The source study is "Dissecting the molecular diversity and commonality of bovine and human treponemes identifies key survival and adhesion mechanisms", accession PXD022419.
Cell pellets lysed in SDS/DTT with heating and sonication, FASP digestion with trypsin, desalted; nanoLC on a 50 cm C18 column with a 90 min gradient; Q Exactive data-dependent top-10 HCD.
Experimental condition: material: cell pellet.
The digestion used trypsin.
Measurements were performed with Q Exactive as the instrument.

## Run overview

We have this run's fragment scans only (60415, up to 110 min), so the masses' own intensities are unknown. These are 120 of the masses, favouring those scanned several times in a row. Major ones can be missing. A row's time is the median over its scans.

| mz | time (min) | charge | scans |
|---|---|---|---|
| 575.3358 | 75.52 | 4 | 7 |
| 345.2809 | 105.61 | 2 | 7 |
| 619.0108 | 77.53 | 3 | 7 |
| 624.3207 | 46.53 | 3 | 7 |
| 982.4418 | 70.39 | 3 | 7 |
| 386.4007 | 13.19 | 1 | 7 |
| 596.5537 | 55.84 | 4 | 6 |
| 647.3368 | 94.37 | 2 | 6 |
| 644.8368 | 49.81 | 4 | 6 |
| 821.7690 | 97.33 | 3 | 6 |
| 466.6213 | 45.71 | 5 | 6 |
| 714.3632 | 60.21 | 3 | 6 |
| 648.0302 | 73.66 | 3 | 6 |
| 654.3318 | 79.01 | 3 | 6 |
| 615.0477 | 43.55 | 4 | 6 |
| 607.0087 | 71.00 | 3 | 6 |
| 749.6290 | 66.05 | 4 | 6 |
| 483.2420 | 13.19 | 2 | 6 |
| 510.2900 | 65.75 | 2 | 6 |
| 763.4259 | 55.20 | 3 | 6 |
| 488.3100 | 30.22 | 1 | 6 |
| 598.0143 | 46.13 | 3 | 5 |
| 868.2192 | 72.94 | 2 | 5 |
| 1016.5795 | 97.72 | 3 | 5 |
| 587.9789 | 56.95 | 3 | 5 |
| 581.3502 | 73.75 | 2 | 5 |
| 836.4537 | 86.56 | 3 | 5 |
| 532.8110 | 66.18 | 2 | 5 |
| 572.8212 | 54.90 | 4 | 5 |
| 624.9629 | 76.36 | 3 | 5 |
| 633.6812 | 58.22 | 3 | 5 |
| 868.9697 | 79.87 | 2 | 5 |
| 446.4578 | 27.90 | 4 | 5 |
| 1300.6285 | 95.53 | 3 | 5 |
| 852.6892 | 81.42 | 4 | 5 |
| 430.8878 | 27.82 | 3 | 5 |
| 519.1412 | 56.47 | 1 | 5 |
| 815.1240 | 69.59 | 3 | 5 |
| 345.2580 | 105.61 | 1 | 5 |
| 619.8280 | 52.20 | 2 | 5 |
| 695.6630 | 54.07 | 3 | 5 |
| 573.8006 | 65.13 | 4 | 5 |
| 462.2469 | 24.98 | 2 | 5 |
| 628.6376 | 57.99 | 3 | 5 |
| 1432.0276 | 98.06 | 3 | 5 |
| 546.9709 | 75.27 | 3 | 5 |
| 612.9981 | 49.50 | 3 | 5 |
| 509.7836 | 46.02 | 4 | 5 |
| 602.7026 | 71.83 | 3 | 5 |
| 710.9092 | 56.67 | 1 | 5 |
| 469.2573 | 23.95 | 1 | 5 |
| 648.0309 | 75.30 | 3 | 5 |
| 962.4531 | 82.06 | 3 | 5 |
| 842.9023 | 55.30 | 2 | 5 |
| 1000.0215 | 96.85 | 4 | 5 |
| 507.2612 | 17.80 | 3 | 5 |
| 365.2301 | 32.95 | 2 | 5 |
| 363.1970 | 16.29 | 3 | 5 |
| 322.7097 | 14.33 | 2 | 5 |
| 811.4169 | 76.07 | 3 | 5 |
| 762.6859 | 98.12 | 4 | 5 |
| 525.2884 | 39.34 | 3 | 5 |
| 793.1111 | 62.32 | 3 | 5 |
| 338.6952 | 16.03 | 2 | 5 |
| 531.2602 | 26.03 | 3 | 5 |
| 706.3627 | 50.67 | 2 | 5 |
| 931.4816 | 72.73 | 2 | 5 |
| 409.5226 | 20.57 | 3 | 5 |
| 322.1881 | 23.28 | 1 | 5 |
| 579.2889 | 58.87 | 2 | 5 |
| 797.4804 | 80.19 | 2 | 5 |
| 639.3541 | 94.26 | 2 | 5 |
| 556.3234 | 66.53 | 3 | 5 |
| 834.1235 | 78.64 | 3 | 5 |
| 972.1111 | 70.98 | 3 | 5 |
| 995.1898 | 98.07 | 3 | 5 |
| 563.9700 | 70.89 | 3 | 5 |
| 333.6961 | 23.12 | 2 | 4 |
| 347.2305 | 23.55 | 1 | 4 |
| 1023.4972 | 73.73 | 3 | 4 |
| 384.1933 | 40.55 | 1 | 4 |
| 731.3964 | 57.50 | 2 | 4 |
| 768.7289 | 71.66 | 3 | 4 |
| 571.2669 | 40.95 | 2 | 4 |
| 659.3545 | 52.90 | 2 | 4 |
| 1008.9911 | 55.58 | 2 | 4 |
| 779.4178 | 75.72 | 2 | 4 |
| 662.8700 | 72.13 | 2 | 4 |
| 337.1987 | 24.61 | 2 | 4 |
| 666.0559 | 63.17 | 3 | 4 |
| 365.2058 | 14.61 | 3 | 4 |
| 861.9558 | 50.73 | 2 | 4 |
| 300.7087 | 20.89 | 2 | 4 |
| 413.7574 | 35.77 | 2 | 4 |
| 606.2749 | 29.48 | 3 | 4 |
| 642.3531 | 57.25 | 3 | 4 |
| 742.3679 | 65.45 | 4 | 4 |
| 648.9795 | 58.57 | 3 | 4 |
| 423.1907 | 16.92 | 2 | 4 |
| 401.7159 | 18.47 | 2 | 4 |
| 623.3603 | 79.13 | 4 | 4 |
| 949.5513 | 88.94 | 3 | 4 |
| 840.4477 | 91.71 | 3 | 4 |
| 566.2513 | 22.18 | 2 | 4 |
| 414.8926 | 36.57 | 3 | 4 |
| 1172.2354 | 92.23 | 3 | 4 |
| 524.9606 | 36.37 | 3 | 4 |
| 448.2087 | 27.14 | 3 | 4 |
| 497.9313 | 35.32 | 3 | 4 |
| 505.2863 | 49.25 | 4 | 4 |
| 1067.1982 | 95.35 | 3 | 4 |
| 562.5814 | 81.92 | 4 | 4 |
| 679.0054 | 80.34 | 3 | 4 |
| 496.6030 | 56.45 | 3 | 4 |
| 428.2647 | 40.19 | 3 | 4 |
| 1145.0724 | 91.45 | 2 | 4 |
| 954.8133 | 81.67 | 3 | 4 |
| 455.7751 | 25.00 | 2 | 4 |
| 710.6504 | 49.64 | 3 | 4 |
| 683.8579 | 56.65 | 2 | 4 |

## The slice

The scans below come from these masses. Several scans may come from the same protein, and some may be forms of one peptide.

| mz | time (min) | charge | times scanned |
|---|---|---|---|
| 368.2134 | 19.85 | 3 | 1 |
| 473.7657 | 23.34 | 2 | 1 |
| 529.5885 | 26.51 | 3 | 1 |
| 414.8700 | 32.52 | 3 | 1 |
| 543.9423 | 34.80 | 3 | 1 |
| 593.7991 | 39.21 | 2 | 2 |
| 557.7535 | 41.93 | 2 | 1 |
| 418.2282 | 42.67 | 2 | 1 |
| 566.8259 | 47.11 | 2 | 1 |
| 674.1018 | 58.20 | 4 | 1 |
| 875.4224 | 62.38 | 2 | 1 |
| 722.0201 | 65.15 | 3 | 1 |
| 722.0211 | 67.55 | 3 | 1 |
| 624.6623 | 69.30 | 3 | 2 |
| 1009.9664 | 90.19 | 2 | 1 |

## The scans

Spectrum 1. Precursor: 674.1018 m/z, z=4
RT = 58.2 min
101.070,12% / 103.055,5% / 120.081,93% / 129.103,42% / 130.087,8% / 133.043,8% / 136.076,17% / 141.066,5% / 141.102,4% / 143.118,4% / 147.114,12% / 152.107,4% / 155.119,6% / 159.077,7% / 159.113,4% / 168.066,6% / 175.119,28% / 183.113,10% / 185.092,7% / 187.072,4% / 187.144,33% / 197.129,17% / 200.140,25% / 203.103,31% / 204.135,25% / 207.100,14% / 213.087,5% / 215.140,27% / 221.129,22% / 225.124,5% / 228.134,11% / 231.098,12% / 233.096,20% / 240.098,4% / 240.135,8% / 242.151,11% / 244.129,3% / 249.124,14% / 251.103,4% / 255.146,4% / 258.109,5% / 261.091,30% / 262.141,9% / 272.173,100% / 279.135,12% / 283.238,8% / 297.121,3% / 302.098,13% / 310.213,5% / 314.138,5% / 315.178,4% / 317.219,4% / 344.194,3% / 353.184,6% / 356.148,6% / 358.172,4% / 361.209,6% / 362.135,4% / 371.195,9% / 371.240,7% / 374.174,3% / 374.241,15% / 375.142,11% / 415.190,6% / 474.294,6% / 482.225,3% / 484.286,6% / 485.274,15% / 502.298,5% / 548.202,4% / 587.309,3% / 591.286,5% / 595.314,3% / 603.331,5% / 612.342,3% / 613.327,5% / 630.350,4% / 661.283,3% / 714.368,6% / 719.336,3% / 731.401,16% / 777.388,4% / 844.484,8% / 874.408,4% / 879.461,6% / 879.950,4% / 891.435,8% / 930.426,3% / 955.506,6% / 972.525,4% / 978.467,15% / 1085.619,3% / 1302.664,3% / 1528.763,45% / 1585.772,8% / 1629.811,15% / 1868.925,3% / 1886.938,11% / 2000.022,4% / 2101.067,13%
What it could be:
1. TETFITLEKTPEEIITEEQERR at M+1 (prob. 90%)
Fragment matches: 120.081 is imm F; 1528.763 is y12; 203.103 is a2; 175.119 is y1; 1629.811 is y13; 2101.067 is y17; 231.098 is b2; 101.070 is imm Q; 1886.938 is y15; 879.461 is y14^2; 415.190 is y6-NH3^2; 356.148 is int(PEE); 314.138 is b3-H2O; 213.087 is b2-H2O; 2000.022 is y16; 587.309 is y9^2; 1302.664 is y10; 930.426 is y7-NH3; 1868.925 is y15-H2O

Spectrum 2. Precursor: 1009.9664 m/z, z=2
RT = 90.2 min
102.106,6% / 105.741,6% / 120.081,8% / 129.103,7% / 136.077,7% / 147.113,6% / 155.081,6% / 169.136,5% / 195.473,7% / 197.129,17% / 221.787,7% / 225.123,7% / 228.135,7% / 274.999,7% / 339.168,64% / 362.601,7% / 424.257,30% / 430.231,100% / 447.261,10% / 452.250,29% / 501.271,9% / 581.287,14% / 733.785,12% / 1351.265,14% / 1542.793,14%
What it could be:
1. (-17.03)-QINIEEMATDWGFAPGEK (prob. 90%)
Fragment matches: 430.231 is y4; 339.168 is b3; 424.257 is a4; 452.250 is b4; 197.129 is a2; 581.287 is b5; 501.271 is y5; 120.081 is imm F; 225.123 is b2; 129.103 is y1-H2O; 228.135 is int(IN); 147.113 is y1; 155.081 is int(PG)

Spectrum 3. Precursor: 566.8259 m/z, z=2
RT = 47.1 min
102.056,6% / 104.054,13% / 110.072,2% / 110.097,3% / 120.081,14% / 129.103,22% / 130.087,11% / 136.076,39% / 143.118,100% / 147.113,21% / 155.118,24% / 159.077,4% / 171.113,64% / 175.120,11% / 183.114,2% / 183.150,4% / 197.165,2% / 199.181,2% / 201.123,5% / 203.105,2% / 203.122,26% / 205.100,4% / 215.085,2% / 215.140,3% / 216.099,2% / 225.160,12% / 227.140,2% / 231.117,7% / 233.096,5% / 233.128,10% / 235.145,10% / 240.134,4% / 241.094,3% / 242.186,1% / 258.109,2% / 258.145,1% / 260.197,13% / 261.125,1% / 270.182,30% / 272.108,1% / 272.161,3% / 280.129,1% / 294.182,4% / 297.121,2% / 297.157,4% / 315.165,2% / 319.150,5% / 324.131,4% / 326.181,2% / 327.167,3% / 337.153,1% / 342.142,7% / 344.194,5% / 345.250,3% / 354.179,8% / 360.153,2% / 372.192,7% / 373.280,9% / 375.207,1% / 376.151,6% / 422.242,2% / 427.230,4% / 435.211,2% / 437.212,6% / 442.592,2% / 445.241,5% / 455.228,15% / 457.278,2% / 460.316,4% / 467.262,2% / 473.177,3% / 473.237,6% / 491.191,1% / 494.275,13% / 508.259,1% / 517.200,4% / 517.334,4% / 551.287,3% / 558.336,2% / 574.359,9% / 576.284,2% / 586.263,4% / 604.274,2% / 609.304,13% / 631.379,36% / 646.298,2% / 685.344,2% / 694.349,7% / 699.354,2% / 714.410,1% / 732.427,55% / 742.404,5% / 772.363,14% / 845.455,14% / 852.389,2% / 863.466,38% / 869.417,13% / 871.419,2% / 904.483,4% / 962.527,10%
What it could be:
1. GIVMTGGGSLLK (prob. 99%)
Fragment matches: 143.118 is a2; 171.113 is b2; 732.427 is y8; 863.466 is y9; 631.379 is y7; 270.182 is b3; 203.122 is int(VM-CO); 129.103 is y1-H2O; 147.113 is y1; 845.455 is y9-H2O; 104.054 is imm M; 260.197 is y2; 130.087 is y1-NH3; 962.527 is y10; 574.359 is y6; 373.280 is y3; 231.117 is int(VM); 233.096 is int(MT); 201.123 is int(SL); 205.100 is int(MT-CO); 240.134 is int(GSL-H2O); 517.334 is y5; 460.316 is y4; 159.077 is int(TG); 216.099 is int(TGG); 315.165 is int(GGSL); 183.114 is int(SL-H2O); 215.085 is int(MT-H2O); 258.145 is int(GSL); 714.410 is y8-H2O; 242.186 is a3

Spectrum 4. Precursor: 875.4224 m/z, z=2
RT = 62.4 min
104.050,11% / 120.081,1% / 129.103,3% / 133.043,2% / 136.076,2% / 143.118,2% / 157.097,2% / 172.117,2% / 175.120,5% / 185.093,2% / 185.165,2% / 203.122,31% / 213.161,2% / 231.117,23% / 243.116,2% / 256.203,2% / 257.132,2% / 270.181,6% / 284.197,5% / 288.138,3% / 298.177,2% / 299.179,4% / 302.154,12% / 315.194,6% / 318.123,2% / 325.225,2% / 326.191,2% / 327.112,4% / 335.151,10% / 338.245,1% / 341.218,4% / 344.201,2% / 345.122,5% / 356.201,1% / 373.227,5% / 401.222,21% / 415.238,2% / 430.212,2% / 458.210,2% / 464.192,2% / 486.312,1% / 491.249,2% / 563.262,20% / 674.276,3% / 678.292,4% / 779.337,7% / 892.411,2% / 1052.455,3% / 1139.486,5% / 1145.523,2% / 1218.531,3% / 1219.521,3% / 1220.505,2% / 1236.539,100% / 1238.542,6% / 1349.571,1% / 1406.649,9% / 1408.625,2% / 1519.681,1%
What it could be:
1. MVIGIPSC(+57.02)ITDVEC(+57.02)R (prob. 99%)
Fragment matches: 1236.539 is y10; 203.122 is a2; 231.117 is b2; 401.222 is b4; 563.262 is y4; 335.151 is y2; 1406.649 is y12; 779.337 is y6; 270.181 is int(VIG); 284.197 is int(IGI); 175.120 is y1; 373.227 is a4; 345.122 is int(PSC(+57.02)); 1139.486 is y9; 327.112 is int(PSC(+57.02)-H2O); 678.292 is y5; 1219.521 is y10-NH3; 1052.455 is y8; 1218.531 is y10-H2O; 344.201 is b3; 318.123 is y2-NH3; 213.161 is int(VI); 133.043 is imm C(cam); 298.177 is int(IPS); 185.093 is int(PS); 458.210 is int(IPSC(+57.02)); 464.192 is y3; 157.097 is int(PS-CO); 185.165 is int(VI-CO); 326.191 is b3-H2O

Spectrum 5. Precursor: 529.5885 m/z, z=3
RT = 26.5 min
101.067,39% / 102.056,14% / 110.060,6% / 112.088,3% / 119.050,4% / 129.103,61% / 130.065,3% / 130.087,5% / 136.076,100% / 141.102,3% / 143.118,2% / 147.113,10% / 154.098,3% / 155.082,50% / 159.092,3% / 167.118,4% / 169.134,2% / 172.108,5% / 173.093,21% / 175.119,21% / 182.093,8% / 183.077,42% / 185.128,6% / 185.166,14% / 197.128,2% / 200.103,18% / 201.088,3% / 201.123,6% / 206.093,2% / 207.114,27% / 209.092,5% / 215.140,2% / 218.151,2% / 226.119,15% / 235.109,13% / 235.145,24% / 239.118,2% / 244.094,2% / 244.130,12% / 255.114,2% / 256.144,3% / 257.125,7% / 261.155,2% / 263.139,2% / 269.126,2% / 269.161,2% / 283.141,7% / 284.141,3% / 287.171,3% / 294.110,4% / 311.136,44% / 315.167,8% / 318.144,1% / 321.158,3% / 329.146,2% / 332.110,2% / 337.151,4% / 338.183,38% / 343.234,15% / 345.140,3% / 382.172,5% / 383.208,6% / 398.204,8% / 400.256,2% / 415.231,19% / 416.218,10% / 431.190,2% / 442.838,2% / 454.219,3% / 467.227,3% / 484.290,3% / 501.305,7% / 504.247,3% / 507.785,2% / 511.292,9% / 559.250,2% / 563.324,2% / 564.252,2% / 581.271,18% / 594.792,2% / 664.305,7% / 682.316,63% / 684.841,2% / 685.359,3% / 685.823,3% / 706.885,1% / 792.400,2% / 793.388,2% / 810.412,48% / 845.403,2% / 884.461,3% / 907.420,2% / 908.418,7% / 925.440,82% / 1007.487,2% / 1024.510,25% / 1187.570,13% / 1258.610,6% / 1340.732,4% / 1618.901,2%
What it could be:
1. EAQAYVDKTNEYR (prob. 99%)
Fragment matches: 136.076 is imm Y; 925.440 is y7; 682.316 is y5; 810.412 is y6; 311.136 is b3-H2O; 183.077 is b2-H2O; 338.183 is y2; 207.114 is int(AY-CO); 1024.510 is y8; 235.145 is int(YV-CO); 173.093 is a2; 175.119 is y1; 200.103 is int(AQ); 581.271 is y4; 102.056 is a1; 1187.570 is y9; 235.109 is int(AY); 244.130 is int(DK); 908.418 is y7-NH3; 664.305 is y5-H2O; 1258.610 is y10; 172.108 is int(AQ-CO); 382.172 is b4-H2O; 201.088 is b2; 112.088 is imm R-NH3; 345.140 is int(TNE); 504.247 is y8-NH3^2; 454.219 is y7-H2O^2; 467.227 is y3; 321.158 is y2-NH3; 793.388 is y6-NH3; 907.420 is y7-H2O; 263.139 is int(YV); 244.094 is int(NE); 329.146 is b3; 1007.487 is y8-NH3; 792.400 is y6-H2O

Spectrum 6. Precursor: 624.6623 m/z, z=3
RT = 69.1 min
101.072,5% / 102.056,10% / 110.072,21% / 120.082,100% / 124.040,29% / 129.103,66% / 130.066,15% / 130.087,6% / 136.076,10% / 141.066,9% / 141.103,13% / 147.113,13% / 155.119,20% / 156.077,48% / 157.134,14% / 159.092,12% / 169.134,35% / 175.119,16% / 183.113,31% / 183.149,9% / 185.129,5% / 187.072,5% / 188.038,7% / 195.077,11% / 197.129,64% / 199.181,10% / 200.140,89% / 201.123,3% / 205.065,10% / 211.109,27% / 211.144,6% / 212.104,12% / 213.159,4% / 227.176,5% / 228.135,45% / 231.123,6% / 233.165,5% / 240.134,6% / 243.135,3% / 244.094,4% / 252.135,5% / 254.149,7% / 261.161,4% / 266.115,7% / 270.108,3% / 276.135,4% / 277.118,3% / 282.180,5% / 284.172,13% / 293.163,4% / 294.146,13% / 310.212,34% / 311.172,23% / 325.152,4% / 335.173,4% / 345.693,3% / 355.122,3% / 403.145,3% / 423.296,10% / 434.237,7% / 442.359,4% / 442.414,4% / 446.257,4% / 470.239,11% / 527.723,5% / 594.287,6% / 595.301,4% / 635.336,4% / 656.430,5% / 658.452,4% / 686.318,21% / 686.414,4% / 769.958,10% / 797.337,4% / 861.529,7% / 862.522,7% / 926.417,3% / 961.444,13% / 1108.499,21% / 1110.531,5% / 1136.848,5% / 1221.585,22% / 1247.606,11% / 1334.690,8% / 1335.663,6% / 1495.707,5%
What it could be:
1. NLNPVILFFQSEGEKH (prob. 99%)
Fragment matches: 120.082 is imm F; 200.140 is a2; 156.077 is y1; 228.135 is b2; 310.212 is int(PVI); 211.109 is b2-NH3; 311.172 is int(NPV); 1221.585 is y10; 110.072 is imm H; 1108.499 is y9; 686.318 is y6; 284.172 is y2; 961.444 is y8; 470.239 is y4; 423.296 is int(PVIL); 102.056 is imm E; 1334.690 is y11; 101.072 is imm Q; 797.337 is y7-NH3; 325.152 is b3-NH3; 403.145 is int(SEGE)

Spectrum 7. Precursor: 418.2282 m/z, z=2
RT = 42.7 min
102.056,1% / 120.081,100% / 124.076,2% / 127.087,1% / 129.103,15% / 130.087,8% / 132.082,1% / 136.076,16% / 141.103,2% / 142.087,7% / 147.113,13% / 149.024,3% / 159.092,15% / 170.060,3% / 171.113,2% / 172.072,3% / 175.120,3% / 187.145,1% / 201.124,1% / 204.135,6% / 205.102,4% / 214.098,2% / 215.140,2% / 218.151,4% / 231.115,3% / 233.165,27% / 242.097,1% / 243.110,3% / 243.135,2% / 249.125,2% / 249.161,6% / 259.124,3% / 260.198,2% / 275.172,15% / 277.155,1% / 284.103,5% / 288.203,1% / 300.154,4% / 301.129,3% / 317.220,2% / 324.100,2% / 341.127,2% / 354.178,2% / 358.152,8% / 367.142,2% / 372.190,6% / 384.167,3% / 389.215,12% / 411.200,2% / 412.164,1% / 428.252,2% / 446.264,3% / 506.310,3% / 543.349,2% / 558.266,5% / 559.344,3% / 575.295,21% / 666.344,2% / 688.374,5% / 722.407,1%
What it could be:
1. FIWNGAK (prob. 99%)
Fragment matches: 120.081 is imm F; 233.165 is a2; 575.295 is y5; 159.092 is imm W; 129.103 is y1-H2O; 275.172 is y3; 147.113 is y1; 389.215 is y4; 358.152 is int(WNG); 130.087 is y1-NH3; 372.190 is y4-NH3; 558.266 is y5-NH3; 688.374 is y6; 218.151 is y2; 301.129 is int(WN); 243.110 is int(NGA); 172.072 is int(NG); 201.124 is y2-NH3

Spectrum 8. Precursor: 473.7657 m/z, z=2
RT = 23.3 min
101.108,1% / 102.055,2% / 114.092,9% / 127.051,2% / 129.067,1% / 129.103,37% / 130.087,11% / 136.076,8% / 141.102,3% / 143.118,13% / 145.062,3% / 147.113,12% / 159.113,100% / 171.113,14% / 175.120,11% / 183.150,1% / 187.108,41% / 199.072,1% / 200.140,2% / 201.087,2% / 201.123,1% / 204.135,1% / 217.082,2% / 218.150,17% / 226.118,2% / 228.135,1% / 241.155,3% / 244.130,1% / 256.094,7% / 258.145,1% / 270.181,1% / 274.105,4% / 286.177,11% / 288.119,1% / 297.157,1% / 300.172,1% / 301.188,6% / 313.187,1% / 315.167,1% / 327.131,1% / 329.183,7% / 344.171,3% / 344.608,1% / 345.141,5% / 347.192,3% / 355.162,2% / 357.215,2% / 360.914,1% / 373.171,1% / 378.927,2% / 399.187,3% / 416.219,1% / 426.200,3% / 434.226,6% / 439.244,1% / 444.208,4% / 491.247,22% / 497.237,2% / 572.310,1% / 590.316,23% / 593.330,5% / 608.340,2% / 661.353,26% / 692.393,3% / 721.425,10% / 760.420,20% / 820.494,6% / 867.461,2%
What it could be:
1. SVVAVGSEAK (prob. 99%)
Fragment matches: 159.113 is a2; 187.108 is b2; 129.103 is y1-H2O; 661.353 is y7; 590.316 is y6; 491.247 is y5; 760.420 is y8; 218.150 is y2; 171.113 is int(VA); 143.118 is int(VA-CO); 147.113 is y1; 286.177 is b3; 130.087 is y1-NH3; 256.094 is int(GSE-H2O); 329.183 is y3-H2O; 434.226 is y4; 345.141 is int(GSEA); 274.105 is int(GSE); 145.062 is int(GS); 347.192 is y3; 102.055 is imm E; 200.140 is y2-H2O; 201.087 is int(EA); 226.118 is int(VGS-H2O); 357.215 is b4; 127.051 is int(GS-H2O); 217.082 is int(SE); 228.135 is int(AVG); 101.108 is imm K; 416.219 is y4-H2O; 270.181 is int(VVA); 288.119 is int(SEA); 315.167 is int(AVGS); 244.130 is int(VGS); 201.123 is y2-NH3; 373.171 is int(VGSE); 199.072 is int(SE-H2O); 572.310 is y6-H2O

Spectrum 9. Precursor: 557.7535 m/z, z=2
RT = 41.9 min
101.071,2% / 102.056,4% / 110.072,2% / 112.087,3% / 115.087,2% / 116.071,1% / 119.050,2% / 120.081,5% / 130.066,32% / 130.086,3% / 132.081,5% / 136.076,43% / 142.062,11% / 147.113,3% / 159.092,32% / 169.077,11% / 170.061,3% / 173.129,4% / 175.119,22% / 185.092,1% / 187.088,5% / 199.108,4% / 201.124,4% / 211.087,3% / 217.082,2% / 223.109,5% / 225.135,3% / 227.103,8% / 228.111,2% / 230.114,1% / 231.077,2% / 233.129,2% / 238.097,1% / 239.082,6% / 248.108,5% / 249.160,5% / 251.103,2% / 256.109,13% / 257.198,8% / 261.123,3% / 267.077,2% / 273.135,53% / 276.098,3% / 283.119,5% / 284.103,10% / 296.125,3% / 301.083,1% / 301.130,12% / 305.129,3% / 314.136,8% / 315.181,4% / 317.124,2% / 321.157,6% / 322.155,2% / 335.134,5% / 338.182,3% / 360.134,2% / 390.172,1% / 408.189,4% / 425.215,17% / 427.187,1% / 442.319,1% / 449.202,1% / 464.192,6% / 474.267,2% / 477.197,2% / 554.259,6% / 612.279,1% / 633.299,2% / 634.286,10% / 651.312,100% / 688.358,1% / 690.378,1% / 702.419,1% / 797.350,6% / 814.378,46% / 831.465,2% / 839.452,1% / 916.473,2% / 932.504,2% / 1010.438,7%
What it could be:
1. NWYPESYR (prob. 99%)
Fragment matches: 651.312 is y5; 273.135 is a2; 814.378 is y6; 136.076 is imm Y; 159.092 is imm W; 175.119 is y1; 425.215 is y3; 301.130 is b2; 284.103 is b2-NH3; 634.286 is y5-NH3; 227.103 is int(PE); 314.136 is int(PES); 554.259 is y4; 797.350 is y6-NH3; 321.157 is y2-NH3; 464.192 is b3; 283.119 is b2-H2O; 223.109 is int(SY-CO); 199.108 is int(PE-CO); 408.189 is y3-NH3; 102.056 is imm E; 261.123 is int(YP); 296.125 is int(PES-H2O); 338.182 is y2; 112.087 is imm R-NH3; 233.129 is int(YP-CO); 251.103 is int(SY); 633.299 is y5-H2O; 477.197 is int(YPES); 217.082 is int(ES)

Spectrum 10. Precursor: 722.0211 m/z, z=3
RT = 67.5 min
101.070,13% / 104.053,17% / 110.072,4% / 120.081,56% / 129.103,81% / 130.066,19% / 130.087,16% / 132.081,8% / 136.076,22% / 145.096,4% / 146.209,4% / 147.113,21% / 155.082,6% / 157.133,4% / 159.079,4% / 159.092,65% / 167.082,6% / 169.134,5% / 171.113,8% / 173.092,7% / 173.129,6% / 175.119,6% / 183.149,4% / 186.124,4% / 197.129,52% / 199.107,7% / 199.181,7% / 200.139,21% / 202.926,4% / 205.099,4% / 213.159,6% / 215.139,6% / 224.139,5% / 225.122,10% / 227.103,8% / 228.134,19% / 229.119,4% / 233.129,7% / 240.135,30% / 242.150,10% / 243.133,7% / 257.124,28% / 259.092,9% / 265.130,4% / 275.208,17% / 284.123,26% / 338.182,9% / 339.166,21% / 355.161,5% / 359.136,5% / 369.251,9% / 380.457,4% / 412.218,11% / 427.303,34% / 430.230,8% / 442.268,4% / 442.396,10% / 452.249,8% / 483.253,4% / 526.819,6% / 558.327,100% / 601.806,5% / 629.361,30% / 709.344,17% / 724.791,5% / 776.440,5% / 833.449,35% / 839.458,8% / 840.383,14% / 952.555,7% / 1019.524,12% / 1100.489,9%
What it could be:
1. QINIEEMATDWGFAPGEKK (prob. 90%)
Fragment matches: 558.327 is y5; 129.103 is y1-H2O; 159.092 is imm W; 120.081 is imm F; 833.449 is y8; 629.361 is y6; 284.123 is int(PGE); 147.113 is y1; 200.139 is int(IN-CO); 339.166 is b3-NH3; 228.134 is int(IN); 275.208 is y2; 104.053 is imm M; 709.344 is b6-H2O; 130.087 is y1-NH3; 840.383 is b7-H2O; 101.070 is a1; 1019.524 is y9; 412.218 is int(PGEK); 225.122 is b2-NH3; 242.150 is b2; 259.092 is int(EE); 338.182 is b3-H2O; 452.249 is b4-NH3; 243.133 is int(IE); 173.092 is int(AT); 155.082 is int(PG); 215.139 is int(IE-CO); 776.440 is y7; 224.139 is b2-H2O; 355.161 is int(APGE); 359.136 is int(DWG); 205.099 is int(GF); 145.096 is int(AT-CO)

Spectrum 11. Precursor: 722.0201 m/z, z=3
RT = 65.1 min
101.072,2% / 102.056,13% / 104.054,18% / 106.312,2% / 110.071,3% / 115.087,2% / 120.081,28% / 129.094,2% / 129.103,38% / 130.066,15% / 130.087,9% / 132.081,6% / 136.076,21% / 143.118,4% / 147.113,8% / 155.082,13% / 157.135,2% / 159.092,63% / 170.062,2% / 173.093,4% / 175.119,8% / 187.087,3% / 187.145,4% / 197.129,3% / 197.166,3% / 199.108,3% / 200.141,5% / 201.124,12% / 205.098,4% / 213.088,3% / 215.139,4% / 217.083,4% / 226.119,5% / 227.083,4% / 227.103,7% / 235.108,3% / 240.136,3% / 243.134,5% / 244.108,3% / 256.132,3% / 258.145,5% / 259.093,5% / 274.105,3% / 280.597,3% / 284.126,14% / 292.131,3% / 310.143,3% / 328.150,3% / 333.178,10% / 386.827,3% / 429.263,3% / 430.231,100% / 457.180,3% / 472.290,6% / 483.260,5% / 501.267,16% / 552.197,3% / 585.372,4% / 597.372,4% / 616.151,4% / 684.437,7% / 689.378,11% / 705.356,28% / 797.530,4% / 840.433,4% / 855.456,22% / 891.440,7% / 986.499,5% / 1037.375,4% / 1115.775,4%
Compared with scan 2, this peptide measures about 145.12 Da heavier. The peaks in common include scan 2's y1, y4 and y5. Shifted by that mass: that scan's b4 to 597.372 (b5 here).
What it could be:
1. KQINIEEMATDWGFAPGEK (prob. 99%)
Fragment matches: 430.231 is y4; 159.092 is imm W; 129.103 is y1-H2O; 120.081 is imm F; 705.356 is y7; 855.456 is b7; 104.054 is imm M; 501.267 is y5; 130.066 is y2-NH3^2; 284.126 is int(PGE); 102.056 is imm E; 155.082 is int(PG); 333.178 is y3; 130.087 is y1-NH3; 147.113 is y1; 891.440 is y8; 483.260 is y5-H2O; 259.093 is int(EE); 243.134 is int(IE); 986.499 is b8; 226.119 is int(APG); 258.145 is y2-H2O; 215.139 is int(IE-CO); 597.372 is b5; 217.083 is int(TD); 205.098 is int(GF); 173.093 is int(AT); 240.136 is b2-NH3; 244.108 is int(WG); 101.072 is imm Q

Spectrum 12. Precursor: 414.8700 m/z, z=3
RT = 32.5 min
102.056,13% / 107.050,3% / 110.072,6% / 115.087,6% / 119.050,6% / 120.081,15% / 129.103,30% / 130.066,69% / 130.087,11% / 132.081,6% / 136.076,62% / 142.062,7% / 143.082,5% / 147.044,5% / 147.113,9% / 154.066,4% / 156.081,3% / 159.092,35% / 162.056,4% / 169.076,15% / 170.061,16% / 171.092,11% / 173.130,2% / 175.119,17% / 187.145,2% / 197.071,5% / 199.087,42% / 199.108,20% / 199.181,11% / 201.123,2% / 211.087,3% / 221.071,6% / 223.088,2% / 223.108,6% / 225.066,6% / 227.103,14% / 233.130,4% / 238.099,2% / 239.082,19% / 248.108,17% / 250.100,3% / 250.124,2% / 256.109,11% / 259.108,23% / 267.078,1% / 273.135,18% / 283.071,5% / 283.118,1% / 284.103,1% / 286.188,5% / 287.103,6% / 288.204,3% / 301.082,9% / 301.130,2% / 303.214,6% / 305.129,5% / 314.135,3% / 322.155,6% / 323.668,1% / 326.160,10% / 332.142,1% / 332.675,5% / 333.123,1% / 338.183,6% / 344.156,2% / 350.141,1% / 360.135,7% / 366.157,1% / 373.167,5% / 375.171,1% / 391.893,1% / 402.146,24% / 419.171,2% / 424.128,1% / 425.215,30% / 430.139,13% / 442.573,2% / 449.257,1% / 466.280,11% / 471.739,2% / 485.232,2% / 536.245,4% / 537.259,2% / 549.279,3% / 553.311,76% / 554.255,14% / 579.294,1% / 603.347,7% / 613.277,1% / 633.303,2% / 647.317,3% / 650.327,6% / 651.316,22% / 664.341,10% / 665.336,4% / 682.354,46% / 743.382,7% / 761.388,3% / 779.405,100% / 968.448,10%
Compared with scan 9, the neutral mass is about 128.10 Da heavier. The peaks in common include that scan's b2. Moved by the same mass: scan 9's y1 to 303.214 (y2 here), y2 to 466.280 (y3 here), y3 to 553.311 (y4 here), y4 to 682.354 (y5 here), y5 to 779.405 (y6 here).
What it could be:
1. NWYPESYRK (prob. 99%)
Fragment matches: 779.405 is y6; 553.311 is y4; 136.076 is imm Y; 682.354 is y5; 159.092 is imm W; 129.103 is y1-H2O; 273.135 is a2; 102.056 is imm E; 466.280 is y3; 130.087 is y1-NH3; 664.341 is y5-H2O; 147.113 is y1; 303.214 is y2; 286.188 is y2-NH3; 332.675 is y5-H2O^2; 536.245 is int(ESYR); 314.135 is int(PES); 633.303 is int(PESYR); 471.739 is y7^2; 301.130 is b2; 284.103 is b2-NH3; 449.257 is y3-NH3; 283.118 is b2-H2O

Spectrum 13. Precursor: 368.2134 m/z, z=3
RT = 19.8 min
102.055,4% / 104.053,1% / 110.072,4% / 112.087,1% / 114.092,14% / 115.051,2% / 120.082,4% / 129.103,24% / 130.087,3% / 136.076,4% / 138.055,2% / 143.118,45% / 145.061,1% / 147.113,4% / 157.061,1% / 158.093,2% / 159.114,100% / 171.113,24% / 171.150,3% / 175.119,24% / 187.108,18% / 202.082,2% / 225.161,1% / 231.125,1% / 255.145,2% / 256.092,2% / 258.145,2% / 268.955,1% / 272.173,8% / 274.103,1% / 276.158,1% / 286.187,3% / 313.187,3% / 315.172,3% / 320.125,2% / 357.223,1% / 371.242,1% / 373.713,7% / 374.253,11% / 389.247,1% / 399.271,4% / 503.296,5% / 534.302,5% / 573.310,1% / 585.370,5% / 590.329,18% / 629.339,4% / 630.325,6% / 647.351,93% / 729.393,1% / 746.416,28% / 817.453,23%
Against scan 8, this peptide measures about 156.10 Da heavier. The peaks in common include that scan's b2. Moved by the same mass: that scan's y2 to 374.253 (y3 here), y3 to 503.296 (y4 here), y4 to 590.329 (y5 here), y5 to 647.351 (y6 here), y6 to 746.416 (y7 here).
What it could be:
1. SVVAVGSEAKR (prob. 99%)
Fragment matches: 159.114 is a2; 647.351 is y6; 143.118 is int(VA-CO); 746.416 is y7; 171.113 is int(VA); 175.119 is y1; 817.453 is y8; 590.329 is y5; 187.108 is b2; 374.253 is y3; 373.713 is y7^2; 630.325 is y6-NH3; 503.296 is y4; 629.339 is y6-H2O; 102.055 is imm E; 286.187 is y2-NH3; 315.172 is y6-H2O^2; 256.092 is int(GSE-H2O); 158.093 is y1-NH3; 357.223 is y3-NH3; 729.393 is y7-NH3; 274.103 is int(GSE); 145.061 is int(GS); 112.087 is imm R-NH3

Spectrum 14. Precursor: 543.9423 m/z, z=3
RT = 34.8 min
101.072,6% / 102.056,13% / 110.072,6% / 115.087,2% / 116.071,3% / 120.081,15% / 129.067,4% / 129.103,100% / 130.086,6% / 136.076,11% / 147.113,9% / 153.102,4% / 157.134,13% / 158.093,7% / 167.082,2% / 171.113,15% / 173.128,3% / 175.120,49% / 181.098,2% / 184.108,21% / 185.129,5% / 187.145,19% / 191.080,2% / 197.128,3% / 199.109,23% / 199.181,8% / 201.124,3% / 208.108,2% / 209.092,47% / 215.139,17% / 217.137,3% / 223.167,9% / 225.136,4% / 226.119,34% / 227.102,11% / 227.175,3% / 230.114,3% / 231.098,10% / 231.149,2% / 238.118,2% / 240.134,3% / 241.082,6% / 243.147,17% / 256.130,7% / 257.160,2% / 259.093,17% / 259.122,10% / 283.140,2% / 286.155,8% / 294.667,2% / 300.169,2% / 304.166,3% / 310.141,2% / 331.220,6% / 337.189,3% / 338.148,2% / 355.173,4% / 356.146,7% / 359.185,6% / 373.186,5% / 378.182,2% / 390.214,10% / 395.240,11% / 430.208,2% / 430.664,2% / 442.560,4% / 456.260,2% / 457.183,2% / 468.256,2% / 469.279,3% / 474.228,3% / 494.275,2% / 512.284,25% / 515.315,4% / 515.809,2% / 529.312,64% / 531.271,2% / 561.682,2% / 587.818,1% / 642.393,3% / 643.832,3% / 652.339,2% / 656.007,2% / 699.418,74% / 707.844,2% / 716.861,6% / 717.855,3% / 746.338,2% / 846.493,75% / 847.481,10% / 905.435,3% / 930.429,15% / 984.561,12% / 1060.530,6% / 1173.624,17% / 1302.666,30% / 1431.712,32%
What it could be:
1. TPEEIITEEQERR (prob. 99%)
Fragment matches: 175.120 is y1; 1431.712 is y11; 1302.666 is y10; 199.109 is b2; 1173.624 is y9; 171.113 is a2; 930.429 is y7-NH3; 102.056 is imm E; 286.155 is y4-NH3^2; 356.146 is int(PEE); 158.093 is y1-NH3; 359.185 is y5^2; 101.072 is imm Q; 331.220 is y2; 1060.530 is y8; 474.228 is y7^2; 181.098 is b2-H2O; 294.667 is y4^2; 707.844 is y11-NH3^2; 310.141 is b3-H2O

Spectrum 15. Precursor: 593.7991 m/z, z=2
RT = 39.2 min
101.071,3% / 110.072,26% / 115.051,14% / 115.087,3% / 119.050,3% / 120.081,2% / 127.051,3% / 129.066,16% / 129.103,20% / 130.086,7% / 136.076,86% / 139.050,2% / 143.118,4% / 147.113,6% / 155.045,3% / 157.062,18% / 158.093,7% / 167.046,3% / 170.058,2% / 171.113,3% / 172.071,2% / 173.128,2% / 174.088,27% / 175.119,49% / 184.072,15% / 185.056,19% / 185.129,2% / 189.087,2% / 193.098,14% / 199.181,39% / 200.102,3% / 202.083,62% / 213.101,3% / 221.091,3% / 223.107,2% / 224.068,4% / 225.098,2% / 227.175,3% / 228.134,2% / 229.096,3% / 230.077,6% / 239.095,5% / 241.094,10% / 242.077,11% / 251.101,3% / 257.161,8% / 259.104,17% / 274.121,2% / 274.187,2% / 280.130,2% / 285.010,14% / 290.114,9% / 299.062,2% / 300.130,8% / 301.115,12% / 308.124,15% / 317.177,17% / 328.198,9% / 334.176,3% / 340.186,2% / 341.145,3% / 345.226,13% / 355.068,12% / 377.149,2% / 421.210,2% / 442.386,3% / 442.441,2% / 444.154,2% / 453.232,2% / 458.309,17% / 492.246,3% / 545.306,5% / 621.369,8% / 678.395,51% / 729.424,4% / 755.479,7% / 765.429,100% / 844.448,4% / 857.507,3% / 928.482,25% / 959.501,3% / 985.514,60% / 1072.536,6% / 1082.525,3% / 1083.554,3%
What it could be:
1. NSGYSGYIAVR (prob. 99%)
Fragment matches: 765.429 is y7; 136.076 is imm Y; 202.083 is b2; 985.514 is y9; 678.395 is y6; 175.119 is y1; 174.088 is a2; 928.482 is y8; 185.056 is b2-NH3; 259.104 is b3; 458.309 is y4; 308.124 is int(SGY); 184.072 is b2-H2O; 193.098 is int(GY-CO); 345.226 is y3; 242.077 is b3-NH3; 241.094 is b3-H2O; 290.114 is int(SGY-H2O); 328.198 is y3-NH3; 621.369 is y5; 257.161 is y2-NH3; 158.093 is y1-NH3; 1072.536 is y10; 143.118 is int(AV-CO); 334.176 is int(GYI); 221.091 is int(GY); 171.113 is int(AV); 251.101 is int(YS); 185.129 is int(IA); 223.107 is int(YS-CO); 274.187 is y2; 421.210 is int(SGYI)

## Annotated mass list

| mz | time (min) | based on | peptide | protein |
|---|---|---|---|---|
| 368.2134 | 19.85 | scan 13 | SVVAVGSEAKR | mreB |
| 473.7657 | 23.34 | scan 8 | SVVAVGSEAK | mreB |
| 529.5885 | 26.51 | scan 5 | EAQAYVDKTNEYR | SH3 domain-containing protein (A0AAE6IV36) |
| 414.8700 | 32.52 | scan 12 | NWYPESYRK | SH3 domain-containing protein (A0AAE6IV36) |
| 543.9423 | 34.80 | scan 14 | TPEEIITEEQERR | SH3 domain-containing protein (A0AAE6IV36) |
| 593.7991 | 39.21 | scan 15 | NSGYSGYIAVR | SH3 domain-containing protein (A0AAE6IV36) |
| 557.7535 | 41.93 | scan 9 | NWYPESYR | SH3 domain-containing protein (A0AAE6IV36) |
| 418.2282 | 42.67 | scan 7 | FIWNGAK | SH3 domain-containing protein (A0AAE6IV36) |
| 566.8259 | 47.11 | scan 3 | GIVMTGGGSLLK | mreB |
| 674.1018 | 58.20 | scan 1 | TETFITLEKTPEEIITEEQERR at M+1 | SH3 domain-containing protein (A0AAE6IV36) |
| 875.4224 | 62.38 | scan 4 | MVIGIPSC(+57.02)ITDVEC(+57.02)R | mreB |
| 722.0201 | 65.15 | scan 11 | KQINIEEMATDWGFAPGEK | SH3 domain-containing protein (A0AAE6IV36) |
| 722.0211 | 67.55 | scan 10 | QINIEEMATDWGFAPGEKK | SH3 domain-containing protein (A0AAE6IV36) |
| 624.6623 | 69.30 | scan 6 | NLNPVILFFQSEGEKH | SH3 domain-containing protein (A0AAE6IV36) |
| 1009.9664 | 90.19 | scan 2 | (-17.03)-QINIEEMATDWGFAPGEK | SH3 domain-containing protein (A0AAE6IV36) |

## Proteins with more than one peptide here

- Scans 1, 2, 5, 6, 7, 9, 10, 11, 12, 14 and 15: 11 peptides of SH3 domain-containing protein (FUT82_12605, A0AAE6IV36, Treponema phagedenis). These scans cover residues 86-98, 202-210, 215-234, 291-312, 342-348, 358-368 and 424-439 of its 439 residues.
- Scans 3, 4, 8 and 13: 4 peptides of Cell shape-determining protein MreB (mreB, A0A0B7GWY9, Treponema phagedenis). These scans cover residues 45-55, 103-117 and 283-294 of its 344 residues.